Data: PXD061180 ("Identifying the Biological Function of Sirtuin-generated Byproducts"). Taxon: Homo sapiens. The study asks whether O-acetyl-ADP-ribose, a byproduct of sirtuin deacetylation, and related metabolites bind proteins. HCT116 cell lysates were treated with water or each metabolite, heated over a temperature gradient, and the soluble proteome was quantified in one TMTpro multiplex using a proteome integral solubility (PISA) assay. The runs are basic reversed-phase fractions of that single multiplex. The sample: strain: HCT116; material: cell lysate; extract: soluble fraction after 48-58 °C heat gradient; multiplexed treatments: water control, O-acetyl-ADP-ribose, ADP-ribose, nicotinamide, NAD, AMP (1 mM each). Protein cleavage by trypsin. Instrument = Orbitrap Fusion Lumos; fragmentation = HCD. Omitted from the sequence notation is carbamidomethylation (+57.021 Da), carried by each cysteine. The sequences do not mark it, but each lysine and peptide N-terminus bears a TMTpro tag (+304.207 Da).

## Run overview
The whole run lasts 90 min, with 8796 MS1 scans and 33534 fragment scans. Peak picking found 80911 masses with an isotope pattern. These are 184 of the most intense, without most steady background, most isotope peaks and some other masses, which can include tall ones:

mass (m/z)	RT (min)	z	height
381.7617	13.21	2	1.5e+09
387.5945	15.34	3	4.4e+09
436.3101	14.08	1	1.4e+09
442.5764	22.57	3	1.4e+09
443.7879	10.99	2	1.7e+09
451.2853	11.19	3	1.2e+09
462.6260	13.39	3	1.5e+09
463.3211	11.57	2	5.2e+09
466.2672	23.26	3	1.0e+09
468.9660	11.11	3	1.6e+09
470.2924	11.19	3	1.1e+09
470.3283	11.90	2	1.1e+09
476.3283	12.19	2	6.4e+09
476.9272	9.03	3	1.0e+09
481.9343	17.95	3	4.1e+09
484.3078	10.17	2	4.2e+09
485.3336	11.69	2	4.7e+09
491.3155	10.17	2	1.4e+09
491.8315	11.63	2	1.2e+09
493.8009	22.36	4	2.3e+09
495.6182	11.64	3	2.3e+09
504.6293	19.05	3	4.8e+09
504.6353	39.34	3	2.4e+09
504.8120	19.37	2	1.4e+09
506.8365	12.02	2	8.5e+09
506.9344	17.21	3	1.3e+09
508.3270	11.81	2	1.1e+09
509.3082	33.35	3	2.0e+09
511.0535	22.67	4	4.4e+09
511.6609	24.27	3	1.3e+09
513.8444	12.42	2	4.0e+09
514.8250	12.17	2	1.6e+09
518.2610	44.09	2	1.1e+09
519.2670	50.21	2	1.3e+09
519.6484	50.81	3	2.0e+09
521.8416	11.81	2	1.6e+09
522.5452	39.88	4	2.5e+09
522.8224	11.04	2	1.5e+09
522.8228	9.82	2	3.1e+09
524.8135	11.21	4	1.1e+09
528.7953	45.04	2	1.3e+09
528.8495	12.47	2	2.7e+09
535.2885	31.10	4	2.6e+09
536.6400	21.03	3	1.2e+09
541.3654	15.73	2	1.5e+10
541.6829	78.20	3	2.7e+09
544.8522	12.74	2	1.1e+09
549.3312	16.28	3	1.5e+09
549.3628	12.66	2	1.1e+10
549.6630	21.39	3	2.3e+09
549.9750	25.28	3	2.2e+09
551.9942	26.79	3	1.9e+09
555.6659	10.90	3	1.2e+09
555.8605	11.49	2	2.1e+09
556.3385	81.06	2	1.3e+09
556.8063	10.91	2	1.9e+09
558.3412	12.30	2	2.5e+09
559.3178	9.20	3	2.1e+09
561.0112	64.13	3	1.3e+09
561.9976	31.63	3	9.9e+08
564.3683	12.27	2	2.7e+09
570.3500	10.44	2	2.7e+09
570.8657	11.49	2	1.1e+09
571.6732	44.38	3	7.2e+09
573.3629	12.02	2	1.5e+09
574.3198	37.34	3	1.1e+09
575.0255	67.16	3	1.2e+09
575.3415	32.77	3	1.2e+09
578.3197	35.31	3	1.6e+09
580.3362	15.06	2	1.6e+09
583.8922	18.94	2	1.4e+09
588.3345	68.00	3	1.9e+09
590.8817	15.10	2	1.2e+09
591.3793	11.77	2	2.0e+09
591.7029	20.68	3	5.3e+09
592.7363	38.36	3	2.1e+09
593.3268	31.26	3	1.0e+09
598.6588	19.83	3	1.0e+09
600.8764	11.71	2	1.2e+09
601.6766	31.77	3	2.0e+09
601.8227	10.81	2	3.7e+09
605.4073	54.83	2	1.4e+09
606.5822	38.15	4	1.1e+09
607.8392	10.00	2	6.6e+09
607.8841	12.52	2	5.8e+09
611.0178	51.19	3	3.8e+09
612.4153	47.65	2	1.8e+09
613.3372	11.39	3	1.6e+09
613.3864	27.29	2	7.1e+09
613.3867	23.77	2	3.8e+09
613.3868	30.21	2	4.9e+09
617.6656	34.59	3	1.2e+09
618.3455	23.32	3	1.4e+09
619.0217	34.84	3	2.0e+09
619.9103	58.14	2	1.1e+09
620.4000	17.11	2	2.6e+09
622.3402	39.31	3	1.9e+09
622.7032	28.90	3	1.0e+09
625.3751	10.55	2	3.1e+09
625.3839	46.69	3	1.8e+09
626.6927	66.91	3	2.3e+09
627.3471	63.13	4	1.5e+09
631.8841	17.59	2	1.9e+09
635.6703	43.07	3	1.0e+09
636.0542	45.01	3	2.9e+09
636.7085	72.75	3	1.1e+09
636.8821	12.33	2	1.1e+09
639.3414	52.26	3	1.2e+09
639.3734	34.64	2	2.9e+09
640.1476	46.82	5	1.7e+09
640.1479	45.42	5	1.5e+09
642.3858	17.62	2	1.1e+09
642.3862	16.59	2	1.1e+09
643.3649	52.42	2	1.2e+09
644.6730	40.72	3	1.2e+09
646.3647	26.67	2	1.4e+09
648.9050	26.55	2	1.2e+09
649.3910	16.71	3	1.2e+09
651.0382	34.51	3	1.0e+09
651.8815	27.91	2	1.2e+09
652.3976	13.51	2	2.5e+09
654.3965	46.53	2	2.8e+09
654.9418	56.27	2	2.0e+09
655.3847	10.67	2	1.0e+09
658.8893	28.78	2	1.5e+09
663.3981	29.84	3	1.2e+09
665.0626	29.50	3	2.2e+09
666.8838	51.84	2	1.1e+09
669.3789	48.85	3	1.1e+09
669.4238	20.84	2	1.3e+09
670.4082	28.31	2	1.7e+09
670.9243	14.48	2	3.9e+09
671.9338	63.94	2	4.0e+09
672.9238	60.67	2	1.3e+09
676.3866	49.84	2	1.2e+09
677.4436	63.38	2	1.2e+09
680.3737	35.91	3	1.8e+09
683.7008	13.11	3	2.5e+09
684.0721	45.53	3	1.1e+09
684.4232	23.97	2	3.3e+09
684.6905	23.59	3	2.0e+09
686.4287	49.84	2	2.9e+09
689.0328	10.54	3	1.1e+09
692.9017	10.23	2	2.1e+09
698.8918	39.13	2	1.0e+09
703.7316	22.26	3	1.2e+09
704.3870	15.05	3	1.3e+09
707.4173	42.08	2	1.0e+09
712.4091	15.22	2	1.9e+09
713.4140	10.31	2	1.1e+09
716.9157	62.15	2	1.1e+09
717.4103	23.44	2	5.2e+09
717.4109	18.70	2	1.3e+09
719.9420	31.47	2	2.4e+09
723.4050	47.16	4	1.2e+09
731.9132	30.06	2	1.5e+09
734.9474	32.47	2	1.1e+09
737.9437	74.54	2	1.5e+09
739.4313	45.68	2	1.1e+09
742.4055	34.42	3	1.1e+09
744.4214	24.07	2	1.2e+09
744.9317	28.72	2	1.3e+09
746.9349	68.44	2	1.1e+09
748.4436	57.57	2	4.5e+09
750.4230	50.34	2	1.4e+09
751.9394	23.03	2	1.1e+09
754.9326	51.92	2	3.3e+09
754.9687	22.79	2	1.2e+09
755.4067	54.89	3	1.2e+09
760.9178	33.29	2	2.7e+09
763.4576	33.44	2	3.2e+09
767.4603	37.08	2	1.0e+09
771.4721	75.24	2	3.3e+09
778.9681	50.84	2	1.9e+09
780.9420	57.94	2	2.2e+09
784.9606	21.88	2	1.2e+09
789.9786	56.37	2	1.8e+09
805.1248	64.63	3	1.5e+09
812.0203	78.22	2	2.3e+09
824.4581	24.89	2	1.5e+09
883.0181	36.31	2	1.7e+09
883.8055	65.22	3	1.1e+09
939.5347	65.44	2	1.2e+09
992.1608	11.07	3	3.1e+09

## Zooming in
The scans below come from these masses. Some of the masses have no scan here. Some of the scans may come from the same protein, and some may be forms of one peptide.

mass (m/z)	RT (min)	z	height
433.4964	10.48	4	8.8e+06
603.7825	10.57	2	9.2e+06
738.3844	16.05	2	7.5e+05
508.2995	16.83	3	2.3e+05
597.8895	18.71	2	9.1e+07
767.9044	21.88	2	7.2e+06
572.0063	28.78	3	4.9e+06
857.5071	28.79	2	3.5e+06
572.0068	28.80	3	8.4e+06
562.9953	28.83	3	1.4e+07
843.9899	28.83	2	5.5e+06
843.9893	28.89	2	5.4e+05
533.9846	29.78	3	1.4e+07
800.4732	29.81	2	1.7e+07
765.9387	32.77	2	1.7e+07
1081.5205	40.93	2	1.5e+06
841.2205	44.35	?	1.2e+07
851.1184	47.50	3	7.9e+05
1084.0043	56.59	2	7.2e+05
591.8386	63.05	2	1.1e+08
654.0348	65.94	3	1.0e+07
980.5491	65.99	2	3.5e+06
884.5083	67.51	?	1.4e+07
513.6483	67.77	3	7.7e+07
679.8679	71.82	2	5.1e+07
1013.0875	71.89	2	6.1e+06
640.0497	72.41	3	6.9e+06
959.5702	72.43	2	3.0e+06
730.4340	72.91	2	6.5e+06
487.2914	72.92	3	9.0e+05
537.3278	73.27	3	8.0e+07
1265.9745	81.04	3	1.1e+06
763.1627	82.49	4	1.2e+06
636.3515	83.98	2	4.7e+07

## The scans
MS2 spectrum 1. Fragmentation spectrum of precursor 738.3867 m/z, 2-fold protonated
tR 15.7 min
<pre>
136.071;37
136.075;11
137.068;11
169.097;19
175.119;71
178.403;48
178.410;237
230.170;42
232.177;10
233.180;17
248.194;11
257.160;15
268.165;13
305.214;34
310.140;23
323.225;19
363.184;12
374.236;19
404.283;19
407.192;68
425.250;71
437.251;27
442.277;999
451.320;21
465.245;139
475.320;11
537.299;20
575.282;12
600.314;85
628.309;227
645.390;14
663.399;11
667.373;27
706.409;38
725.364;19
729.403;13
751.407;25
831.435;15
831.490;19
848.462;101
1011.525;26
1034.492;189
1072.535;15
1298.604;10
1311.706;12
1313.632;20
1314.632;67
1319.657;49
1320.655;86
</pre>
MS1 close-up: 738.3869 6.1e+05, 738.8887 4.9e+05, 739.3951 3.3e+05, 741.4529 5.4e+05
Candidates, best first:
  CYPPPDPAVR, almost certain, 99%
What each peak is:
136.075  imm. Y
169.097  int. PA
175.119  y1+
257.160  y2-NH3+
268.165  int. PAV
305.214  cleaved tag
310.140  int. PPD
407.192  int. PPPD
425.250  y4-NH3+
437.251  a1+
442.277  y4+
465.245  b1+
575.282  int. PPPDPA
600.314  a2+
628.309  b2+
725.364  b3+
751.407  y7+
831.435  y8-NH3+
848.462  y8+
1011.525  y9+
1034.492  b6+

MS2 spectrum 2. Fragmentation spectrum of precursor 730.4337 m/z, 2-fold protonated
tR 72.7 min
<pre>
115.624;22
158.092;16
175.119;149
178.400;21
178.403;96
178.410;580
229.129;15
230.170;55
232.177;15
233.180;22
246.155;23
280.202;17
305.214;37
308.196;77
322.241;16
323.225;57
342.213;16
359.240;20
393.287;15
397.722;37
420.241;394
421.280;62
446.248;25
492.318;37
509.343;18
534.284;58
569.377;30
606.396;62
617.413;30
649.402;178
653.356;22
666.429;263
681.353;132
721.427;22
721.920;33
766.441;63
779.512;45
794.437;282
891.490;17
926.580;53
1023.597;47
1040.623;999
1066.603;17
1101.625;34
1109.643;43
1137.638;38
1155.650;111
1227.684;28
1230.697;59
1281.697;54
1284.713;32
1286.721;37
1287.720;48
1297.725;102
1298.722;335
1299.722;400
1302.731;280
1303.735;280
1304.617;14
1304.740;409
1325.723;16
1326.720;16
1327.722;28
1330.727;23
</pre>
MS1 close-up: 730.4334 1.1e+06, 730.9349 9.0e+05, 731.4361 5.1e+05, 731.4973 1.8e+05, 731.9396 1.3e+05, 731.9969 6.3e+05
Candidates, best first:
  N(deam)NFLPPIIAR, almost certain, 99%
What each peak is:
158.092  y1-NH3+
175.119  y1+
229.129  y2-NH3+
246.155  y2+
305.214  cleaved tag
308.196  int. LPP
342.213  y3-NH3+
359.240  y3+
420.241  b1+
421.280  int. LPPI
492.318  int. PPIIA
534.284  b2+
569.377  y5+
649.402  y6-NH3+
653.356  a3+
666.429  y6+
681.353  b3+
721.427  prec-H2O++
721.920  prec-NH3++
766.441  a4+
779.512  y7+
794.437  b4+
891.490  b5+
926.580  y8+
1023.597  y9-NH3+
1040.623  y9+
1101.625  b7+

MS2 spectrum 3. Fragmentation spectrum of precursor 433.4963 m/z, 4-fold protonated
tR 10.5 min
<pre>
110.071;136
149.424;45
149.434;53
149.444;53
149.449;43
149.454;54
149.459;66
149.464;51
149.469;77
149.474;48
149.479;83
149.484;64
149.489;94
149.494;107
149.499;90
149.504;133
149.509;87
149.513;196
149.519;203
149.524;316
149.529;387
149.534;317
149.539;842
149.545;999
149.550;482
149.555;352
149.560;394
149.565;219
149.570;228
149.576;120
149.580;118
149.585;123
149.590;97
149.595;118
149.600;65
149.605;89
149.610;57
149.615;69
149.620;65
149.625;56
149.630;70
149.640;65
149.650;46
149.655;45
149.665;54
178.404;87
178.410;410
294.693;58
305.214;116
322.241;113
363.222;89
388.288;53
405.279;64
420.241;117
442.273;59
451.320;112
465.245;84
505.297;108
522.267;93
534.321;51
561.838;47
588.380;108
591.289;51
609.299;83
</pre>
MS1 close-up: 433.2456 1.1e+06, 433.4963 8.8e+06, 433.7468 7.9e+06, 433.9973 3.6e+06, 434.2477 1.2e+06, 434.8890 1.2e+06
Candidates, best first:
  CGSLGNIHHK, more likely than not, 80%
  other, less likely, 20%
What each peak is:
110.071  imm. H
294.693  y2++
305.214  cleaved tag
363.222  y3++
451.320  y1+
465.245  b1+
505.297  y6++
522.267  b2+
561.838  y7++
588.380  y2+
591.289  b3-H2O+
609.299  b3+

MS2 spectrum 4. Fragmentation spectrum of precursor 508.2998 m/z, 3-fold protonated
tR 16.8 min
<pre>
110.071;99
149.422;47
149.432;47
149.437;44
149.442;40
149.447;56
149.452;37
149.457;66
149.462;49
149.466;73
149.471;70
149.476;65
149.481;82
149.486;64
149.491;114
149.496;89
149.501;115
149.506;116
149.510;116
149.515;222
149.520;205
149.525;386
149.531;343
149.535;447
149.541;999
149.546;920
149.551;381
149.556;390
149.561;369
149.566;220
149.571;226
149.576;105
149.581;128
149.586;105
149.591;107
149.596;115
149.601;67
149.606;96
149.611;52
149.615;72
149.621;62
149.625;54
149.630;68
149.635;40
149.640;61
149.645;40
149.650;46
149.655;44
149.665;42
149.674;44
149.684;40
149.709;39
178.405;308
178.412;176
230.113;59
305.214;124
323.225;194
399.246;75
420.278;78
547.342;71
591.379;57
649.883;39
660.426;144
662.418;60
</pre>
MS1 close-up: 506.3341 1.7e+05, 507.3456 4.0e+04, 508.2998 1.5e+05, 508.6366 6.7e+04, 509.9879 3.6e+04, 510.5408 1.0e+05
Candidates, best first:
  EILHAM(ox)GK, about even, 60%
  other, about even, 40%
What each peak is:
110.071  imm. H
305.214  cleaved tag
399.246  b4++
547.342  b2+
591.379  y3-CH4SO+
660.426  b3+
662.418  y4-CH4SO+

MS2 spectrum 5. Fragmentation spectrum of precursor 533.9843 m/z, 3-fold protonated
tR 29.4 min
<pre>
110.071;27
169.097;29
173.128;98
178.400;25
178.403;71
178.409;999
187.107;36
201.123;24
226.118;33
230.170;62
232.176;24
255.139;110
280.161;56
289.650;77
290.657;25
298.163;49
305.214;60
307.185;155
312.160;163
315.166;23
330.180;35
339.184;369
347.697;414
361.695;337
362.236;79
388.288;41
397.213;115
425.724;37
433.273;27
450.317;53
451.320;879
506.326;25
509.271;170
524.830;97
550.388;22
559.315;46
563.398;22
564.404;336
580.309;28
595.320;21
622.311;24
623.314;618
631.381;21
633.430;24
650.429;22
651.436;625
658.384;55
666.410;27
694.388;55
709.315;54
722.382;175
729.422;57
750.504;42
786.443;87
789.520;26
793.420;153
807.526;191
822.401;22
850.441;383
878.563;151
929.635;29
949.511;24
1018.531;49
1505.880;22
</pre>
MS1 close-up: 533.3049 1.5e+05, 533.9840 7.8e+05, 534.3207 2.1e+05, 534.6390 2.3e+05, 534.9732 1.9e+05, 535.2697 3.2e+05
Candidates, best first:
  GM(ox)NVAGVSLK, almost certain, 99%
What each peak is:
169.097  int. VS-H2O
173.128  int. SL-CO
187.107  int. VS
201.123  int. SL
305.214  cleaved tag
315.166  int. AGVS
362.236  b1+
451.320  y1+
509.271  b2+
559.315  b3-CH4SO+
564.404  y2+
595.320  a3+
623.314  b3+
633.430  y3-H2O+
651.436  y3+
658.384  b4-CH4SO+
694.388  a4+
722.382  b4+
729.422  b5-CH4SO+
750.504  y4+
786.443  b6-CH4SO+
789.520  y5-H2O+
793.420  b5+
807.526  y5+
850.441  b6+
878.563  y6+
949.511  b7+
1018.531  b8-H2O+

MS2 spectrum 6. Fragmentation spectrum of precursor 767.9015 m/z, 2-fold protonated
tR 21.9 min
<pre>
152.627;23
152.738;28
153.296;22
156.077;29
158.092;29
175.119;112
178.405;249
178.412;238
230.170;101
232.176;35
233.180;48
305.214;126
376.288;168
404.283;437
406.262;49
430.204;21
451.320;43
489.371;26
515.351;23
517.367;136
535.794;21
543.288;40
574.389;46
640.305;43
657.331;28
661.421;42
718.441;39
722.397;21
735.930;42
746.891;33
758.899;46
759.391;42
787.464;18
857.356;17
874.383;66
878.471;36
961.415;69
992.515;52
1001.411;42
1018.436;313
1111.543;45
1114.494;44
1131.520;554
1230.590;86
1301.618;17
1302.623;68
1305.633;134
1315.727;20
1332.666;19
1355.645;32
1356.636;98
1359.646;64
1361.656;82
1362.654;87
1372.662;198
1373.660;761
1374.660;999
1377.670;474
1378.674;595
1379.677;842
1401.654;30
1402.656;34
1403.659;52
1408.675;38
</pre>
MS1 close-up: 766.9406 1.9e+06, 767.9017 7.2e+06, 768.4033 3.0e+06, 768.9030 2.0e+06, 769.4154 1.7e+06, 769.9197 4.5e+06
Candidates, best first:
  VIGSGCNLD(-h2o)SAR, highly likely, 85%
  VIGSGCNLDS(-h2o)AR, less likely, 5%
What each peak is, taking the likeliest candidate:
158.092  y1-NH3+
175.119  y1+
305.214  cleaved tag
376.288  a1+
404.283  b1+
430.204  y4+
489.371  a2+
517.367  b2+
543.288  y5+
574.389  b3+
640.305  y6-NH3+
657.331  y6+
661.421  b4+
718.441  b5+
758.899  prec-H2O++
759.391  prec-NH3++
857.356  y8-NH3+
874.383  y8+
878.471  b6+
961.415  y9+
992.515  b7+
1001.411  y10-NH3+
1018.436  y10+
1114.494  y11-NH3+
1131.520  y11+

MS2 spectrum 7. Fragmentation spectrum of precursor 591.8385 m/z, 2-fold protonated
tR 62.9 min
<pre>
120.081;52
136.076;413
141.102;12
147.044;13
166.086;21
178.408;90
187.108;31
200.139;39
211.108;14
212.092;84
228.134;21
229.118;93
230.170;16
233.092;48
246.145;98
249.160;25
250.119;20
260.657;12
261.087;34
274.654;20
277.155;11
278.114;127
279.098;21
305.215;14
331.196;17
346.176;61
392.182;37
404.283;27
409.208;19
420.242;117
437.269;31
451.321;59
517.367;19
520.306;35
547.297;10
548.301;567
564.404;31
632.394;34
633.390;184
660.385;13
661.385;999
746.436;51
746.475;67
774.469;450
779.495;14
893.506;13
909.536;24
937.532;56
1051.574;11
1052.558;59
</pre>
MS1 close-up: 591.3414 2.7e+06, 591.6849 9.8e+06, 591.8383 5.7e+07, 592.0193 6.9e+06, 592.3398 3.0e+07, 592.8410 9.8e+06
Candidates, best first:
  DQLIYNL, almost certain, 99%
What each peak is:
136.076  imm. Y
228.134  y2-H2O+
229.118  y2-NH3+
246.145  y2+
249.160  int. IY-CO
250.119  int. YN-CO
277.155  int. IY
278.114  int. YN
305.215  cleaved tag
392.182  y3-NH3+
409.208  y3+
420.242  b1+
520.306  a2+
548.301  b2+
633.390  a3+
661.385  b3+
746.475  a4+
774.469  b4+
909.536  a5+
937.532  b5+
1051.574  b6+

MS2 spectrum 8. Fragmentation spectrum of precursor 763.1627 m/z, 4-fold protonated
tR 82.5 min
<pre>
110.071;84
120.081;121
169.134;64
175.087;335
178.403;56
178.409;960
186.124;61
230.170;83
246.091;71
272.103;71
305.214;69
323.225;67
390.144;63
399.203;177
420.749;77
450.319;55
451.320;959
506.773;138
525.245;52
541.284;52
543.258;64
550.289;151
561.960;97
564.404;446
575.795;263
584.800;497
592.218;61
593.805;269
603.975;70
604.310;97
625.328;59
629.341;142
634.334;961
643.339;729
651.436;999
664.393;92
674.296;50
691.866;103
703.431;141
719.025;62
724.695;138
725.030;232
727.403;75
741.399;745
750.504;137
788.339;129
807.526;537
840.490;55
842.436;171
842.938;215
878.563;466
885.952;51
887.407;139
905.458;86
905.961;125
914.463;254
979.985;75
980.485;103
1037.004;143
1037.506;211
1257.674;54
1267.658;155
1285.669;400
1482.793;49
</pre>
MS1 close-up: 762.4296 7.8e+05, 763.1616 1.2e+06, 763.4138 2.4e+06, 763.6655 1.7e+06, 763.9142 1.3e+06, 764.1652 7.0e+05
Relative to scan 5, this peptide measures about 1449.69 Da heavier. Shared peaks include scan 5's y1+, y2+, y3+, y4+, y5+ and y6+.
Candidates, best first:
  VLGEHGDSSVPVW(ox)SGMNVAGVSLK, almost certain, 98%
What each peak is:
110.071  imm. H
246.091  int. MN
305.214  cleaved tag
390.144  int. SGMN
399.203  int. PVW(ox)
420.749  b5++
451.320  y1+
506.773  b7++
541.284  b8-H2O++
543.258  int. PVW(ox)SG
550.289  b8++
564.404  y2+
584.800  b9-H2O++
593.805  b9++
634.334  b10-H2O++
643.339  b10++
651.436  y3+
674.296  int. PVW(ox)SGM
691.866  b11++
703.431  b4+
741.399  b12++
750.504  y4+
807.526  y5+
840.490  b5+
842.436  b13++
842.938  b13++ M+1
878.563  y6+
885.952  b14++
905.458  b15-H2O++
905.961  b15-H2O++ M+1
914.463  b15++
979.985  b16++
980.485  b16++ M+1
1037.004  b17++
1037.506  b17++ M+1
1257.674  a10+
1267.658  b10-H2O+
1285.669  b10+

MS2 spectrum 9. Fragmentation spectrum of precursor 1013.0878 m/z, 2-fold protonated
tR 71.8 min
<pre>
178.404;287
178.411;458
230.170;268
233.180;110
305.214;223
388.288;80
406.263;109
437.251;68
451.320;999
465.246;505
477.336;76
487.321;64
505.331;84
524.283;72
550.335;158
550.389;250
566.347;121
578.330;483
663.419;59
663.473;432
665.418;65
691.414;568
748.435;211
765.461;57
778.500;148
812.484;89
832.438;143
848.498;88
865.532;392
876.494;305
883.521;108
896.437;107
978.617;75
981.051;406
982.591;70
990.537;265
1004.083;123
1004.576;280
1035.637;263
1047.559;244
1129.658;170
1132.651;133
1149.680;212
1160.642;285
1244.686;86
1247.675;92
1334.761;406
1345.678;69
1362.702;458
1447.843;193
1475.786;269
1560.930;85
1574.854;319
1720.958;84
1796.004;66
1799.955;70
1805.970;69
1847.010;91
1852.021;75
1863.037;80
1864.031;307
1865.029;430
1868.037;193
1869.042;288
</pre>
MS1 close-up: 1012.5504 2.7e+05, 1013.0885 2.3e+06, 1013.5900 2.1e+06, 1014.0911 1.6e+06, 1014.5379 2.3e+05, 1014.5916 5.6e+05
Candidates, best first:
  CILGQNGISDLVK, almost certain, 99%
What each peak is:
305.214  cleaved tag
437.251  a1+
451.320  y1+
465.246  b1+
550.335  a2+
550.389  y2+
578.330  b2+
663.419  a3+
663.473  y3+
691.414  b3+
748.435  b4+
778.500  y4+
848.498  y5-NH3+
865.532  y5+
876.494  b5+
978.617  y6+
990.537  b6+
1004.083  prec-H2O++
1004.576  prec-NH3++
1035.637  y7+
1047.559  b7+
1132.651  y8-NH3+
1149.680  y8+
1160.642  b8+
1247.675  b9+
1334.761  y10+
1345.678  b10-NH3+
1362.702  b10+
1447.843  y11+
1475.786  b11+
1560.930  y12+
1574.854  b12+

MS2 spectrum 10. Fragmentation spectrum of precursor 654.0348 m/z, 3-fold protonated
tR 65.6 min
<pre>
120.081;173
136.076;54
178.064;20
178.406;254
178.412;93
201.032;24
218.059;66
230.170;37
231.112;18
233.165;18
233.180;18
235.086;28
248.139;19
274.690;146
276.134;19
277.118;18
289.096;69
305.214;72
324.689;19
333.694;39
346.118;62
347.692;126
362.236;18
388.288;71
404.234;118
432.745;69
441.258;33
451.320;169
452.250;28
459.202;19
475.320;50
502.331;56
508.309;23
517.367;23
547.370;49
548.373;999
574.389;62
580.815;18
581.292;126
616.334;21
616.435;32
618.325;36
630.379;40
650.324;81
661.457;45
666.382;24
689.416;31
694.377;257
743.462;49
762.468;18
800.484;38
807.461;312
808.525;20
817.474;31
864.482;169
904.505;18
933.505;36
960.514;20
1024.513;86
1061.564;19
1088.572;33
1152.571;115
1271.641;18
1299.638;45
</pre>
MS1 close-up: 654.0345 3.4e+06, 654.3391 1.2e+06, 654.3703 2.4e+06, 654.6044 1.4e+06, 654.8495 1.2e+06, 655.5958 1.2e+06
Candidates, best first:
  M(ox)ELLGCQFIPK, almost certain, 99%
What each peak is:
120.081  imm. F
218.059  int. GC
248.139  int. QF-CO
274.690  y2++
276.134  int. QF
289.096  int. CQ
305.214  cleaved tag
346.118  int. GCQ
451.320  y1+
452.250  b1+
459.202  int. LGCQ
548.373  y2+
581.292  b2+
630.379  b3-CH4SO+
661.457  y3+
666.382  a3+
694.377  b3+
743.462  b4-CH4SO+
800.484  b5-CH4SO+
807.461  b4+
808.525  y4+
864.482  b5+
960.514  b6-CH4SO+
1024.513  b6+
1088.572  b7-CH4SO+
1152.571  b7+
1271.641  a8+
1299.638  b8+

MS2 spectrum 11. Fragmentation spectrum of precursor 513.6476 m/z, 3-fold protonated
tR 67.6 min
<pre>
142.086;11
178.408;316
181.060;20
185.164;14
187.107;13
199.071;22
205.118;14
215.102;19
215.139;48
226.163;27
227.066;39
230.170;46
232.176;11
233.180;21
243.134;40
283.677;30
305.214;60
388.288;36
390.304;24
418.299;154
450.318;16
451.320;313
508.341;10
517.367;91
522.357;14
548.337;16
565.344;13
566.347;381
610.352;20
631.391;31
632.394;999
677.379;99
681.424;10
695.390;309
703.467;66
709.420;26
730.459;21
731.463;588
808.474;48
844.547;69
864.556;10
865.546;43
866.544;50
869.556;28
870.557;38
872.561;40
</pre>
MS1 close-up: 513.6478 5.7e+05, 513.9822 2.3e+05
Candidates, best first:
  LVDVLEDK, about even, 50%
  LVDVIEDK, about even, 50%
What each peak is, taking the likeliest candidate:
187.107  int. VD-CO
215.102  int. VD
215.139  int. LE-CO
226.163  y1++
243.134  int. LE
283.677  y2++
305.214  cleaved tag
390.304  a1+
418.299  b1+
451.320  y1+
517.367  b2+
548.337  y2-H2O+
566.347  y2+
632.394  b3+
677.379  y3-H2O+
695.390  y3+
703.467  a4+
731.463  b4+
808.474  y4+
844.547  b5+

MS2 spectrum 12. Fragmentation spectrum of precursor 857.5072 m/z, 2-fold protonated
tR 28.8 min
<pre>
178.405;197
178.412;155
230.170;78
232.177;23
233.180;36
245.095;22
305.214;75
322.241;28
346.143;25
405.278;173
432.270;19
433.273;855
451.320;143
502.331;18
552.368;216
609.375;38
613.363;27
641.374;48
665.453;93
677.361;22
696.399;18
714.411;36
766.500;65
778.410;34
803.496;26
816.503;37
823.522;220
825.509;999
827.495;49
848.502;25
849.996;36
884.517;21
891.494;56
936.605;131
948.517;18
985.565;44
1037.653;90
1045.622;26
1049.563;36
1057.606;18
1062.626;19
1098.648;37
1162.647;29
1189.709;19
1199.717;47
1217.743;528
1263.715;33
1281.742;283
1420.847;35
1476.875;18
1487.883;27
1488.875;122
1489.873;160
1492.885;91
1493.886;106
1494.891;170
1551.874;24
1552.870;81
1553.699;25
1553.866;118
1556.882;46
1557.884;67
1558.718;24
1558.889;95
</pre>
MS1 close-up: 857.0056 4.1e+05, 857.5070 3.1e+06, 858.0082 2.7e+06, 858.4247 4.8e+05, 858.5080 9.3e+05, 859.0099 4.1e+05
Candidates, best first:
  QPM(ox)TLGTITK, almost certain, 99%
What each peak is:
305.214  cleaved tag
346.143  int. PM(ox)T
405.278  a1+
433.273  b1+
451.320  y1+
502.331  a2+
552.368  y2+
609.375  y9-CH4SO++
613.363  b3-CH4SO+
641.374  y9++
665.453  y3+
677.361  b3+
714.411  b4-CH4SO+
766.500  y4+
778.410  b4+
823.522  y5+
825.509  prec-CH4SO++
827.495  b5-CH4SO+
848.502  prec-H2O++
884.517  b6-CH4SO+
891.494  b5+
936.605  y6+
948.517  b6+
985.565  b7-CH4SO+
1037.653  y7+
1049.563  b7+
1098.648  b8-CH4SO+
1162.647  b8+
1217.743  y9-CH4SO+
1281.742  y9+

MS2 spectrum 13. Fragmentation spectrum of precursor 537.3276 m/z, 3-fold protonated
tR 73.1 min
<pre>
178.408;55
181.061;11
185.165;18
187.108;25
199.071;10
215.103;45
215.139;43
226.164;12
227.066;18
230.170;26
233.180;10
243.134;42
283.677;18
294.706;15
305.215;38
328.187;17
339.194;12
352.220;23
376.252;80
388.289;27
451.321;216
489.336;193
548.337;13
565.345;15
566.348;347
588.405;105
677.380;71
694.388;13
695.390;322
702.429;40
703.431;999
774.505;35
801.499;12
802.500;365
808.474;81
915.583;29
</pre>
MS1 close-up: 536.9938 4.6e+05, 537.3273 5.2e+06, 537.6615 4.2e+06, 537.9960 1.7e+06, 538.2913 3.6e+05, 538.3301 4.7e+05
Candidates, best first:
  ALVDVLEDK, about even, 50%
  ALVDVIEDK, about even, 50%
What each peak is, taking the likeliest candidate:
187.108  int. VD-CO
215.103  int. VD
215.139  int. LE-CO
226.164  y1++
243.134  int. LE
283.677  y2++
305.215  cleaved tag
328.187  int. LVD
339.194  y3-H2O++
376.252  b1+
451.321  y1+
489.336  b2+
548.337  y2-H2O+
566.348  y2+
588.405  b3+
677.380  y3-H2O+
695.390  y3+
703.431  b4+
774.505  a5+
802.500  b5+
808.474  y4+
915.583  b6+

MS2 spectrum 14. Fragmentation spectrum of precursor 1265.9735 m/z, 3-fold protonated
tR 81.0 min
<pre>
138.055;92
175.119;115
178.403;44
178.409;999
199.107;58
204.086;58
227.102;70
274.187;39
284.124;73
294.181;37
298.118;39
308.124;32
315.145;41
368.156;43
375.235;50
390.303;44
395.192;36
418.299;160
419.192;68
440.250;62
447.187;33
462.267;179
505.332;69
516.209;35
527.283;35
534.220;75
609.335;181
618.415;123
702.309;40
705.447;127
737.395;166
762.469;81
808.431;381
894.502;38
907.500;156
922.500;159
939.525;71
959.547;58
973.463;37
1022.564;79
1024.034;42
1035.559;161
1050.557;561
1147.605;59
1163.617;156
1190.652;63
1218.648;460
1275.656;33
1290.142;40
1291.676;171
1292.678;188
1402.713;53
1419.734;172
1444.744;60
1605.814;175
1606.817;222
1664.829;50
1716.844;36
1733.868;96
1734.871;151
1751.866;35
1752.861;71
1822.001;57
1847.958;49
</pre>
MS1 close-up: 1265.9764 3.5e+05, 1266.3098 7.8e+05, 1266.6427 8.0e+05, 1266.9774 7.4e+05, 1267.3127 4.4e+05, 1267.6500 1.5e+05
Candidates, best first:
  ISLSGCQPAPEGYSPTLQWQQQQVAQFSTVR, almost certain, 99%
What each peak is:
175.119  y1+
199.107  int. PT
227.102  int. PE
274.187  y2+
284.124  int. PEG
308.124  int. GYS
315.145  int. QW
375.235  y3+
390.303  a1+
395.192  int. PAPE
418.299  b1+
440.250  int. PTLQ
447.187  int. PEGY
462.267  y4+
505.332  b2+
534.220  int. PEGYS
609.335  y5+
618.415  b3+
705.447  b4+
737.395  y6+
762.469  b5+
808.431  y7+
894.502  a6+
907.500  y8+
922.500  b6+
1022.564  a7+
1035.559  y9+
1050.557  b7+
1147.605  b8+
1163.617  y10+
1190.652  a9+
1218.648  b9+
1291.676  y11+
1292.678  y11+ M+1
1402.713  y12-NH3+
1419.734  y12+
1444.744  b11+
1605.814  y13+
1606.817  y13+ M+1
1664.829  b13+
1716.844  y14-NH3+
1733.868  y14+
1734.871  y14+ M+1
1751.866  b14+
1752.861  b14+ M+1

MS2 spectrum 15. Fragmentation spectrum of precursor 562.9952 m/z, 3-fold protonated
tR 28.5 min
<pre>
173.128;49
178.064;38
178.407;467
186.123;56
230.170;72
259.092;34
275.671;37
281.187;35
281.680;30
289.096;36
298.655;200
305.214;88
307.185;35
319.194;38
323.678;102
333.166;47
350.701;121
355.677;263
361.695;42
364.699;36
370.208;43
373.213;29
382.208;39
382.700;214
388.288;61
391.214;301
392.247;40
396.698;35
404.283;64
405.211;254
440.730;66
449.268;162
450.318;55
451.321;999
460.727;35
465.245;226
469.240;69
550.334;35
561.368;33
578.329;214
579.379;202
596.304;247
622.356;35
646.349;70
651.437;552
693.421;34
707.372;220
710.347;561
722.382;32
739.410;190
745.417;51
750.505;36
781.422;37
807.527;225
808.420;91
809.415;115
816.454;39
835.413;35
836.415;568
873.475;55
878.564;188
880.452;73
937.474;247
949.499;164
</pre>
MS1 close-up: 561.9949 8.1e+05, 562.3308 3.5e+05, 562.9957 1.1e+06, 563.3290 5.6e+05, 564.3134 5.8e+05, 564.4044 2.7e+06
Relative to scan 5, this peptide measures about 87.03 Da heavier. The peaks in common include scan 5's y1+, y3+, y4+, y5+ and y6+. Shifted by that mass: that scan's b1+ to 449.268 (b2+ here), b2+ to 596.304 (b3+ here), b3+ to 710.347 (b4+ here), b4+ to 809.415 (b5+ here), b5+ to 880.452 (b6+ here).
Candidates, best first:
  SGM(ox)NVAGVSLK, almost certain, 99%
What each peak is:
305.214  cleaved tag
392.247  b1+
449.268  b2+
451.321  y1+
596.304  b3+
646.349  b4-CH4SO+
651.437  y3+
710.347  b4+
745.417  b5-CH4SO+
750.505  y4+
781.422  a5+
807.527  y5+
809.415  b5+
816.454  b6-CH4SO+
873.475  b7-CH4SO+
878.564  y6+
880.452  b6+
937.474  b7+

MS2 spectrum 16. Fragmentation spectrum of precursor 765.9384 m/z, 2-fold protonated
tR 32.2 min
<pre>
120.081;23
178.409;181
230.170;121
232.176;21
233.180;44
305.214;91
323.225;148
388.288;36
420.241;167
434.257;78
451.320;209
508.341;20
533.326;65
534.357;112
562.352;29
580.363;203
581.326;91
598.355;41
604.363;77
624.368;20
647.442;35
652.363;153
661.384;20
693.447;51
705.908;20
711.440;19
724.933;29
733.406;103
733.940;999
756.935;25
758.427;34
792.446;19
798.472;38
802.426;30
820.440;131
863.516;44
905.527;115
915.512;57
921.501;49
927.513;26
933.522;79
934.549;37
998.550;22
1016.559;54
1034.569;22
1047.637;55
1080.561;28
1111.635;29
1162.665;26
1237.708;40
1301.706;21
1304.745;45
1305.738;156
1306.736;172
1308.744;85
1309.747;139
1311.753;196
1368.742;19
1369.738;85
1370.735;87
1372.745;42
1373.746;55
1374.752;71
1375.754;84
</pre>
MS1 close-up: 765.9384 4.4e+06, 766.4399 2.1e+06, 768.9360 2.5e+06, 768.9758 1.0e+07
Candidates, best first:
  DLAESIM(ox)K, almost certain, 99%
What each peak is:
305.214  cleaved tag
420.241  b1+
451.320  y1+
533.326  b2+
534.357  y2-CH4SO+
581.326  y2-NH3+
598.355  y2+
604.363  b3+
647.442  y3-CH4SO+
711.440  y3+
733.406  b4+
733.940  prec-CH4SO++
756.935  prec-H2O++
792.446  a5+
798.472  y4+
802.426  b5-H2O+
820.440  b5+
863.516  y5-CH4SO+
905.527  a6+
915.512  b6-H2O+
927.513  y5+
933.522  b6+
934.549  y6-CH4SO+
998.550  y6+
1016.559  b7-CH4SO+
1047.637  y7-CH4SO+
1080.561  b7+
1111.635  y7+

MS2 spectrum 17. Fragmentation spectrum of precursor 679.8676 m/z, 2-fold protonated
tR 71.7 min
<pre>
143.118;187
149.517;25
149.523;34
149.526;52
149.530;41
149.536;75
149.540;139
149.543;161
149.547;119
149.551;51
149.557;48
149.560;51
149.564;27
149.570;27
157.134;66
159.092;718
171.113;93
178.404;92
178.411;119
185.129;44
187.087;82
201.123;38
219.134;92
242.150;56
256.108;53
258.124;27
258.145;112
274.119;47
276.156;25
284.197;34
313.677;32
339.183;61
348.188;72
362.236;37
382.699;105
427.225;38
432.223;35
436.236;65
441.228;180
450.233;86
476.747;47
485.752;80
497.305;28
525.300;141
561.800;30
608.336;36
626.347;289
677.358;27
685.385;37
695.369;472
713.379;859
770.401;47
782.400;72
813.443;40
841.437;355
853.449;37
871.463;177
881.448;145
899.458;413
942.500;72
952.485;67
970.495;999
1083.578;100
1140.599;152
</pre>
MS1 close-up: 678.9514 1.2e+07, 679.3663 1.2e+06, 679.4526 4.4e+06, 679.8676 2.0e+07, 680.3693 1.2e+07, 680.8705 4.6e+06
Candidates, best first:
  GYTSWAIGLS, almost certain, 99%
What each peak is:
143.118  int. IG-CO
157.134  int. AI-CO
159.092  imm. W
171.113  int. IG
185.129  int. AI
201.123  y2-H2O+
219.134  y2+
242.150  int. AIG
256.108  int. SW-H2O
258.124  int. WA
258.145  y3-H2O+
274.119  int. SW
276.156  y3+
284.197  int. IGL
362.236  b1+
497.305  a2+
525.300  b2+
608.336  b3-H2O+
626.347  b3+
685.385  a4+
695.369  b4-H2O+
713.379  b4+
871.463  a5+
881.448  b5-H2O+
899.458  b5+
942.500  a6+
952.485  b6-H2O+
970.495  b6+
1083.578  b7+
1140.599  b8+

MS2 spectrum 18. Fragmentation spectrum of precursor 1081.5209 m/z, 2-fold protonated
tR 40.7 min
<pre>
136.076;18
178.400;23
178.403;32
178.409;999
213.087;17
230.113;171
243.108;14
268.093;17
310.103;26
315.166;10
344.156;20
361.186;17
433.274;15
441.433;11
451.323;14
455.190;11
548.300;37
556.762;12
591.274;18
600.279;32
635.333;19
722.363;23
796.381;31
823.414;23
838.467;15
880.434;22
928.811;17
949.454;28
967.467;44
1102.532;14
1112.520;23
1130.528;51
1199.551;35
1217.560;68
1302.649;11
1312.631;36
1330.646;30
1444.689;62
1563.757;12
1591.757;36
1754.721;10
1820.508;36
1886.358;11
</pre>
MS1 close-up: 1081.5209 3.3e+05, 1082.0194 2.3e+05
Candidates, best first:
  QDSSTGSYSINFVQNPN, almost certain, 99%
What each peak is:
136.076  imm. Y
213.087  y2-NH3+
230.113  y2+
315.166  int. SIN
344.156  y3+
361.186  int. NFV
433.274  b1+
455.190  y4-NH3+
548.300  b2+
635.333  b3+
722.363  b4+
823.414  b5+
880.434  b6+
949.454  b7-H2O+
967.467  b7+
1102.532  a8+
1112.520  b8-H2O+
1130.528  b8+
1199.551  b9-H2O+
1217.560  b9+
1302.649  a10+
1312.631  b10-H2O+
1330.646  b10+
1444.689  b11+
1563.757  a12+
1591.757  b12+

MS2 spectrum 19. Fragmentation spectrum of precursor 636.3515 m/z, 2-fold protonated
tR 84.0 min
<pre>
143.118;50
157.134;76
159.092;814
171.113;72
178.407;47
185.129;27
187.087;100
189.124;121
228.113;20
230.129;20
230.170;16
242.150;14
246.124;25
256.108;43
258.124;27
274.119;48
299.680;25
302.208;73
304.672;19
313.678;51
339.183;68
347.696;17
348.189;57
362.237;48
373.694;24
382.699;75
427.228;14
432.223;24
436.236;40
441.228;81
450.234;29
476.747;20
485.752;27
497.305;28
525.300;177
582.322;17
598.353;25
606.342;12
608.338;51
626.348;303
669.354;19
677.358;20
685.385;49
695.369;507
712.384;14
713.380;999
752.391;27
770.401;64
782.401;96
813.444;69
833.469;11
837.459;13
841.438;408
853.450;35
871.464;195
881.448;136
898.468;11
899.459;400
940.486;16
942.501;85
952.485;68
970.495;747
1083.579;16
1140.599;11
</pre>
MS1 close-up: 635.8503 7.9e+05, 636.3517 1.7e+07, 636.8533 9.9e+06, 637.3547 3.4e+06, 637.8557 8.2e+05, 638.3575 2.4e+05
Against scan 17, this peptide measures about 87.03 Da lighter. The peaks in common include scan 17's b1+, b2+, b3+, b4+, b5+, b6+, b7+ and b8+. Shifted by that mass: scan 17's y3+ to 189.124 (y2+ here).
Candidates, best first:
  GYTSWAIGL, almost certain, 99%
What each peak is:
157.134  int. AI-CO
159.092  imm. W
171.113  y2-H2O+
185.129  int. AI
189.124  y2+
230.129  int. WA-CO
242.150  int. AIG
246.124  int. SW-CO
256.108  int. SW-H2O
258.124  int. WA
274.119  int. SW
302.208  y3+
362.237  b1+
497.305  a2+
525.300  b2+
598.353  a3+
608.338  b3-H2O+
626.348  b3+
685.385  a4+
695.369  b4-H2O+
713.380  b4+
871.464  a5+
881.448  b5-H2O+
899.459  b5+
942.501  a6+
952.485  b6-H2O+
970.495  b6+
1083.579  b7+
1140.599  b8+

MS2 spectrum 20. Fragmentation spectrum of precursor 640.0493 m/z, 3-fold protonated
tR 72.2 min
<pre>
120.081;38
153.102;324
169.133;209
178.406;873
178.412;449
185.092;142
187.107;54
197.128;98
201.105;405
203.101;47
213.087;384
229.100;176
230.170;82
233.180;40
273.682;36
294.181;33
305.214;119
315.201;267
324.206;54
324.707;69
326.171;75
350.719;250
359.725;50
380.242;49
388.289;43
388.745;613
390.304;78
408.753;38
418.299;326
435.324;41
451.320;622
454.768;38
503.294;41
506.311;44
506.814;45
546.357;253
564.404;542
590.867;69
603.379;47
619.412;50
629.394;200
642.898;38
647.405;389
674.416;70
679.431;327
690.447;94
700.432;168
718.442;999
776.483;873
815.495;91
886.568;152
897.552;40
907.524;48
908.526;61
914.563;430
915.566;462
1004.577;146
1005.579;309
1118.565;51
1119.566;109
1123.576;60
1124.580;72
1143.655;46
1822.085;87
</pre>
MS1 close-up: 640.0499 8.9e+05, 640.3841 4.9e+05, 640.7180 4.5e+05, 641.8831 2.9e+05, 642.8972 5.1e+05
Candidates, best first:
  LQTAPVPMPDLK, almost certain, 99%
What each peak is:
169.133  int. PV-CO
185.092  int. PD-CO
197.128  int. PV
201.105  int. PM-CO
213.087  int. PD
229.100  int. PM
294.181  int. PVP
305.214  cleaved tag
326.171  int. PDL
388.745  y4++
390.304  a1+
418.299  b1+
451.320  y1+
546.357  b2+
564.404  y2+
619.412  a3+
629.394  b3-H2O+
647.405  b3+
679.431  y3+
690.447  a4+
700.432  b4-H2O+
718.442  b4+
776.483  y4+
815.495  b5+
886.568  a6+
907.524  y5+
914.563  b6+
915.566  b6+ M+1
1004.577  y6+

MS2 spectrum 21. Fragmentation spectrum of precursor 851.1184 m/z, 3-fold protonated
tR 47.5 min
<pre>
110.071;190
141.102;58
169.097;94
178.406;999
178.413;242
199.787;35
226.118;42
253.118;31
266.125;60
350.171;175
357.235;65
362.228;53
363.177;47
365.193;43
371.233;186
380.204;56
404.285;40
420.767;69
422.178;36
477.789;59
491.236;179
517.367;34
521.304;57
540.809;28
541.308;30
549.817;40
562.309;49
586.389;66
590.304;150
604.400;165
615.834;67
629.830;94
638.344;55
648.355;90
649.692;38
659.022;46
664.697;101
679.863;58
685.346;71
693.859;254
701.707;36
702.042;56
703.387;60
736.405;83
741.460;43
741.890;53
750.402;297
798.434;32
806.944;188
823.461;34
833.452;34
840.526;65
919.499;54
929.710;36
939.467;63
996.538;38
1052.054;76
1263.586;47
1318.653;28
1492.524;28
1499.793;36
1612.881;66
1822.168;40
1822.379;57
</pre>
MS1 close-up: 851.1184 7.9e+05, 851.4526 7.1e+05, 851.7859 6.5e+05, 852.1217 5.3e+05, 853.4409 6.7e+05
Candidates, best first:
  VLSHVNSGCQLLPQHQVPAY, almost certain, 99%
What each peak is:
110.071  imm. H
141.102  int. PA-CO
169.097  int. PA
226.118  int. PQ
253.118  y2+
266.125  int. QH
350.171  y3+
362.228  b4-H2O++
363.177  int. PQH
365.193  int. HQV
371.233  b4++
404.285  b1+
420.767  b5++
477.789  b6++
491.236  int. PQHQ
517.367  b2+
521.304  b7++
540.809  b8-H2O++
541.308  b8-H2O++ M+1
549.817  b8++
586.389  b3-H2O+
590.304  int. PQHQV
604.400  b3+
629.830  b9++
685.346  b10-NH3++
693.859  b10++
741.460  b4+
741.890  b11-NH3++
750.402  b11++
798.434  b12-NH3++
806.944  b12++
840.526  b5+
919.499  b14++
939.467  y8+
1052.054  b16++
1499.793  b11+
1612.881  b12+

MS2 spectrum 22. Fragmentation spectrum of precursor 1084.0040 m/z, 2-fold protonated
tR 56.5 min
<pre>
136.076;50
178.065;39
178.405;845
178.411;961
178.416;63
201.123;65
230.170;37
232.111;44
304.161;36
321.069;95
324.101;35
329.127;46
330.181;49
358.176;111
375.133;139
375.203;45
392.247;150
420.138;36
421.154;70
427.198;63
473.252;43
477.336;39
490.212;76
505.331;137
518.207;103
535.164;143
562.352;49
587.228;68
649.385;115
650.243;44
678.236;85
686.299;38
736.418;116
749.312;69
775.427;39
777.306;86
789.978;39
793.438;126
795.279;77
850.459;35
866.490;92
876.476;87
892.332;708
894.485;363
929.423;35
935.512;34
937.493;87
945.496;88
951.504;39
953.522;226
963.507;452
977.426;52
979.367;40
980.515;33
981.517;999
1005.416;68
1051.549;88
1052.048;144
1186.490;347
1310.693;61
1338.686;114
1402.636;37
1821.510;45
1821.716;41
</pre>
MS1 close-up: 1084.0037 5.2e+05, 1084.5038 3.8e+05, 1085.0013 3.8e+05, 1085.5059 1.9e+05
Candidates, best first:
  SIGSSGTSPPYCCVDLY, almost certain, 99%
What each peak is:
136.076  imm. Y
358.176  int. PPY
375.133  int. CVD
392.247  b1+
420.138  int. CCV
421.154  int. PYC
477.336  a2+
505.331  b2+
518.207  int. PPYC
535.164  int. CCVD
562.352  b3+
649.385  b4+
678.236  int. PPYCC
736.418  b5+
775.427  b6-H2O+
777.306  int. PPYCCV
793.438  b6+
795.279  int. PYCCVD
866.490  a7+
876.476  b7-H2O+
894.485  b7+
953.522  a8+
963.507  b8-H2O+
981.517  b8+
1186.490  y9+
1310.693  a11+
1338.686  b11+

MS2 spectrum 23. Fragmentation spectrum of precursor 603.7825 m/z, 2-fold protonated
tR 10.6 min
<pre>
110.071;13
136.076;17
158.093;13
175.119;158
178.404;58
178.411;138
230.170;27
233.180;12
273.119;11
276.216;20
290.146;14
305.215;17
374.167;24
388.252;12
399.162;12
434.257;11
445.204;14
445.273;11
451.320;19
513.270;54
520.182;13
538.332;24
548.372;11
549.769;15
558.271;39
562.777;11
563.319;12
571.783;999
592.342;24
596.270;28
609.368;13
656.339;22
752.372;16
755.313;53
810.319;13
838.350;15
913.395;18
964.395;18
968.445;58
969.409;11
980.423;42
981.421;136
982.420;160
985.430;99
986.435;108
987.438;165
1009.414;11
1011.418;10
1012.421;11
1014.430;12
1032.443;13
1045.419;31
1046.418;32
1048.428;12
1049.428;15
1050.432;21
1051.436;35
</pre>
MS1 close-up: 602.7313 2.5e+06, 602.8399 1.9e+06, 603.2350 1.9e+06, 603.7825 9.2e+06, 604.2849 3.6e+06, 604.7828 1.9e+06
Candidates, best first:
  M(ox)GFCTDR, highly likely, 90%
What each peak is:
158.093  y1-NH3+
175.119  y1+
273.119  y2-NH3+
290.146  y2+
305.215  cleaved tag
374.167  y3-NH3+
445.273  b2-CH4SO+
571.783  prec-CH4SO++
592.342  b3-CH4SO+
656.339  b3+
752.372  b4-CH4SO+
755.313  y6+
968.445  b6-CH4SO+
1014.430  b6-H2O+
1032.443  b6+

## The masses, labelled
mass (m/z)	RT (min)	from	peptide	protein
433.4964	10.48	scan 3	CGSLGNIHHK (uncertain)	MAPT, if the peptide is right
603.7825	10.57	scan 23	M(ox)GFCTDR	HMGCS1
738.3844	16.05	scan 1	CYPPPDPAVR	AP2A2
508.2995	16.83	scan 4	EILHAM(ox)GK (uncertain)	MAOB, if the peptide is right
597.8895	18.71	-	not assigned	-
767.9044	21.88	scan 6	VIGSGCNLD(-h2o)SAR (site uncertain)	LDHA (or a close relative)
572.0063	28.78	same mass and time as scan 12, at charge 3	QPM(ox)TLGTITK	BCAS3
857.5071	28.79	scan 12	QPM(ox)TLGTITK	BCAS3
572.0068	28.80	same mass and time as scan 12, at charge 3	QPM(ox)TLGTITK	BCAS3
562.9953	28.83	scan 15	SGM(ox)NVAGVSLK	LDHA
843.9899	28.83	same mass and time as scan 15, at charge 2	SGM(ox)NVAGVSLK	LDHA
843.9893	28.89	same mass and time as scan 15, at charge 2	SGM(ox)NVAGVSLK	LDHA
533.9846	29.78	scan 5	GM(ox)NVAGVSLK	LDHA
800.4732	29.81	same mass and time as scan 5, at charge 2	GM(ox)NVAGVSLK	LDHA
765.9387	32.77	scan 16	DLAESIM(ox)K	LDHA
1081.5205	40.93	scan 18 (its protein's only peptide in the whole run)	QDSSTGSYSINFVQNPN	TTC1 (rests on one peptide)
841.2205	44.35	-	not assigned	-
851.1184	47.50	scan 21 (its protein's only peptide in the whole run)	VLSHVNSGCQLLPQHQVPAY	JUND (rests on one peptide)
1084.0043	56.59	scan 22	SIGSSGTSPPYCCVDLY	BCAS3
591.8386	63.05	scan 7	DQLIYNL	LDHA
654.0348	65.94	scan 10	M(ox)ELLGCQFIPK	DCBLD2
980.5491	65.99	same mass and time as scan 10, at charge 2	M(ox)ELLGCQFIPK	DCBLD2
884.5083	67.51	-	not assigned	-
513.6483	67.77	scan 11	LVDVLEDK (I or L uncertain)	LDHA (or a close relative)
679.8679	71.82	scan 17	GYTSWAIGLS	LDHA (or a close relative)
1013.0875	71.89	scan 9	CILGQNGISDLVK	LDHA
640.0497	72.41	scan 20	LQTAPVPMPDLK	MAPT
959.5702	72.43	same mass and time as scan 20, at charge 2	LQTAPVPMPDLK	MAPT
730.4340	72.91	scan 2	N(deam)NFLPPIIAR	DCBLD2
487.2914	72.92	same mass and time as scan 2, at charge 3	N(deam)NFLPPIIAR	DCBLD2
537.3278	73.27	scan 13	ALVDVLEDK (I or L uncertain)	LDHA (or a close relative)
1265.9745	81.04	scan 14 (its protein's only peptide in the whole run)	ISLSGCQPAPEGYSPTLQWQQQQVAQFSTVR	GEMIN2 (rests on one peptide)
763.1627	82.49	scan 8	VLGEHGDSSVPVW(ox)SGMNVAGVSLK	LDHA
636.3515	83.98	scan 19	GYTSWAIGL	LDHA (or a close relative)

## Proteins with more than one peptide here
- Scans 2 and 10: 2 peptides of Discoidin, CUB and LCCL domain-containing protein 2 (DCBLD2, Q96PD2). These scans cover residues 418-427 and 444-454 of its 775 residues.
- Scans 5, 6, 7, 8, 9, 11, 13, 15, 16, 17 and 19: 11 peptides of L-lactate dehydrogenase A chain (LDHA, P00338). These scans cover residues 6-12, 49-57, 158-169, 189-212, 246-255, 258-265 and 293-305 of its 332 residues. 5 of the peptides could also come from a close relative.
- Scans 12 and 22: 2 peptides of BCAS3 microtubule associated cell migration factor (BCAS3, Q9H6U6). These scans cover residues 154-170 and 534-543 of its 928 residues.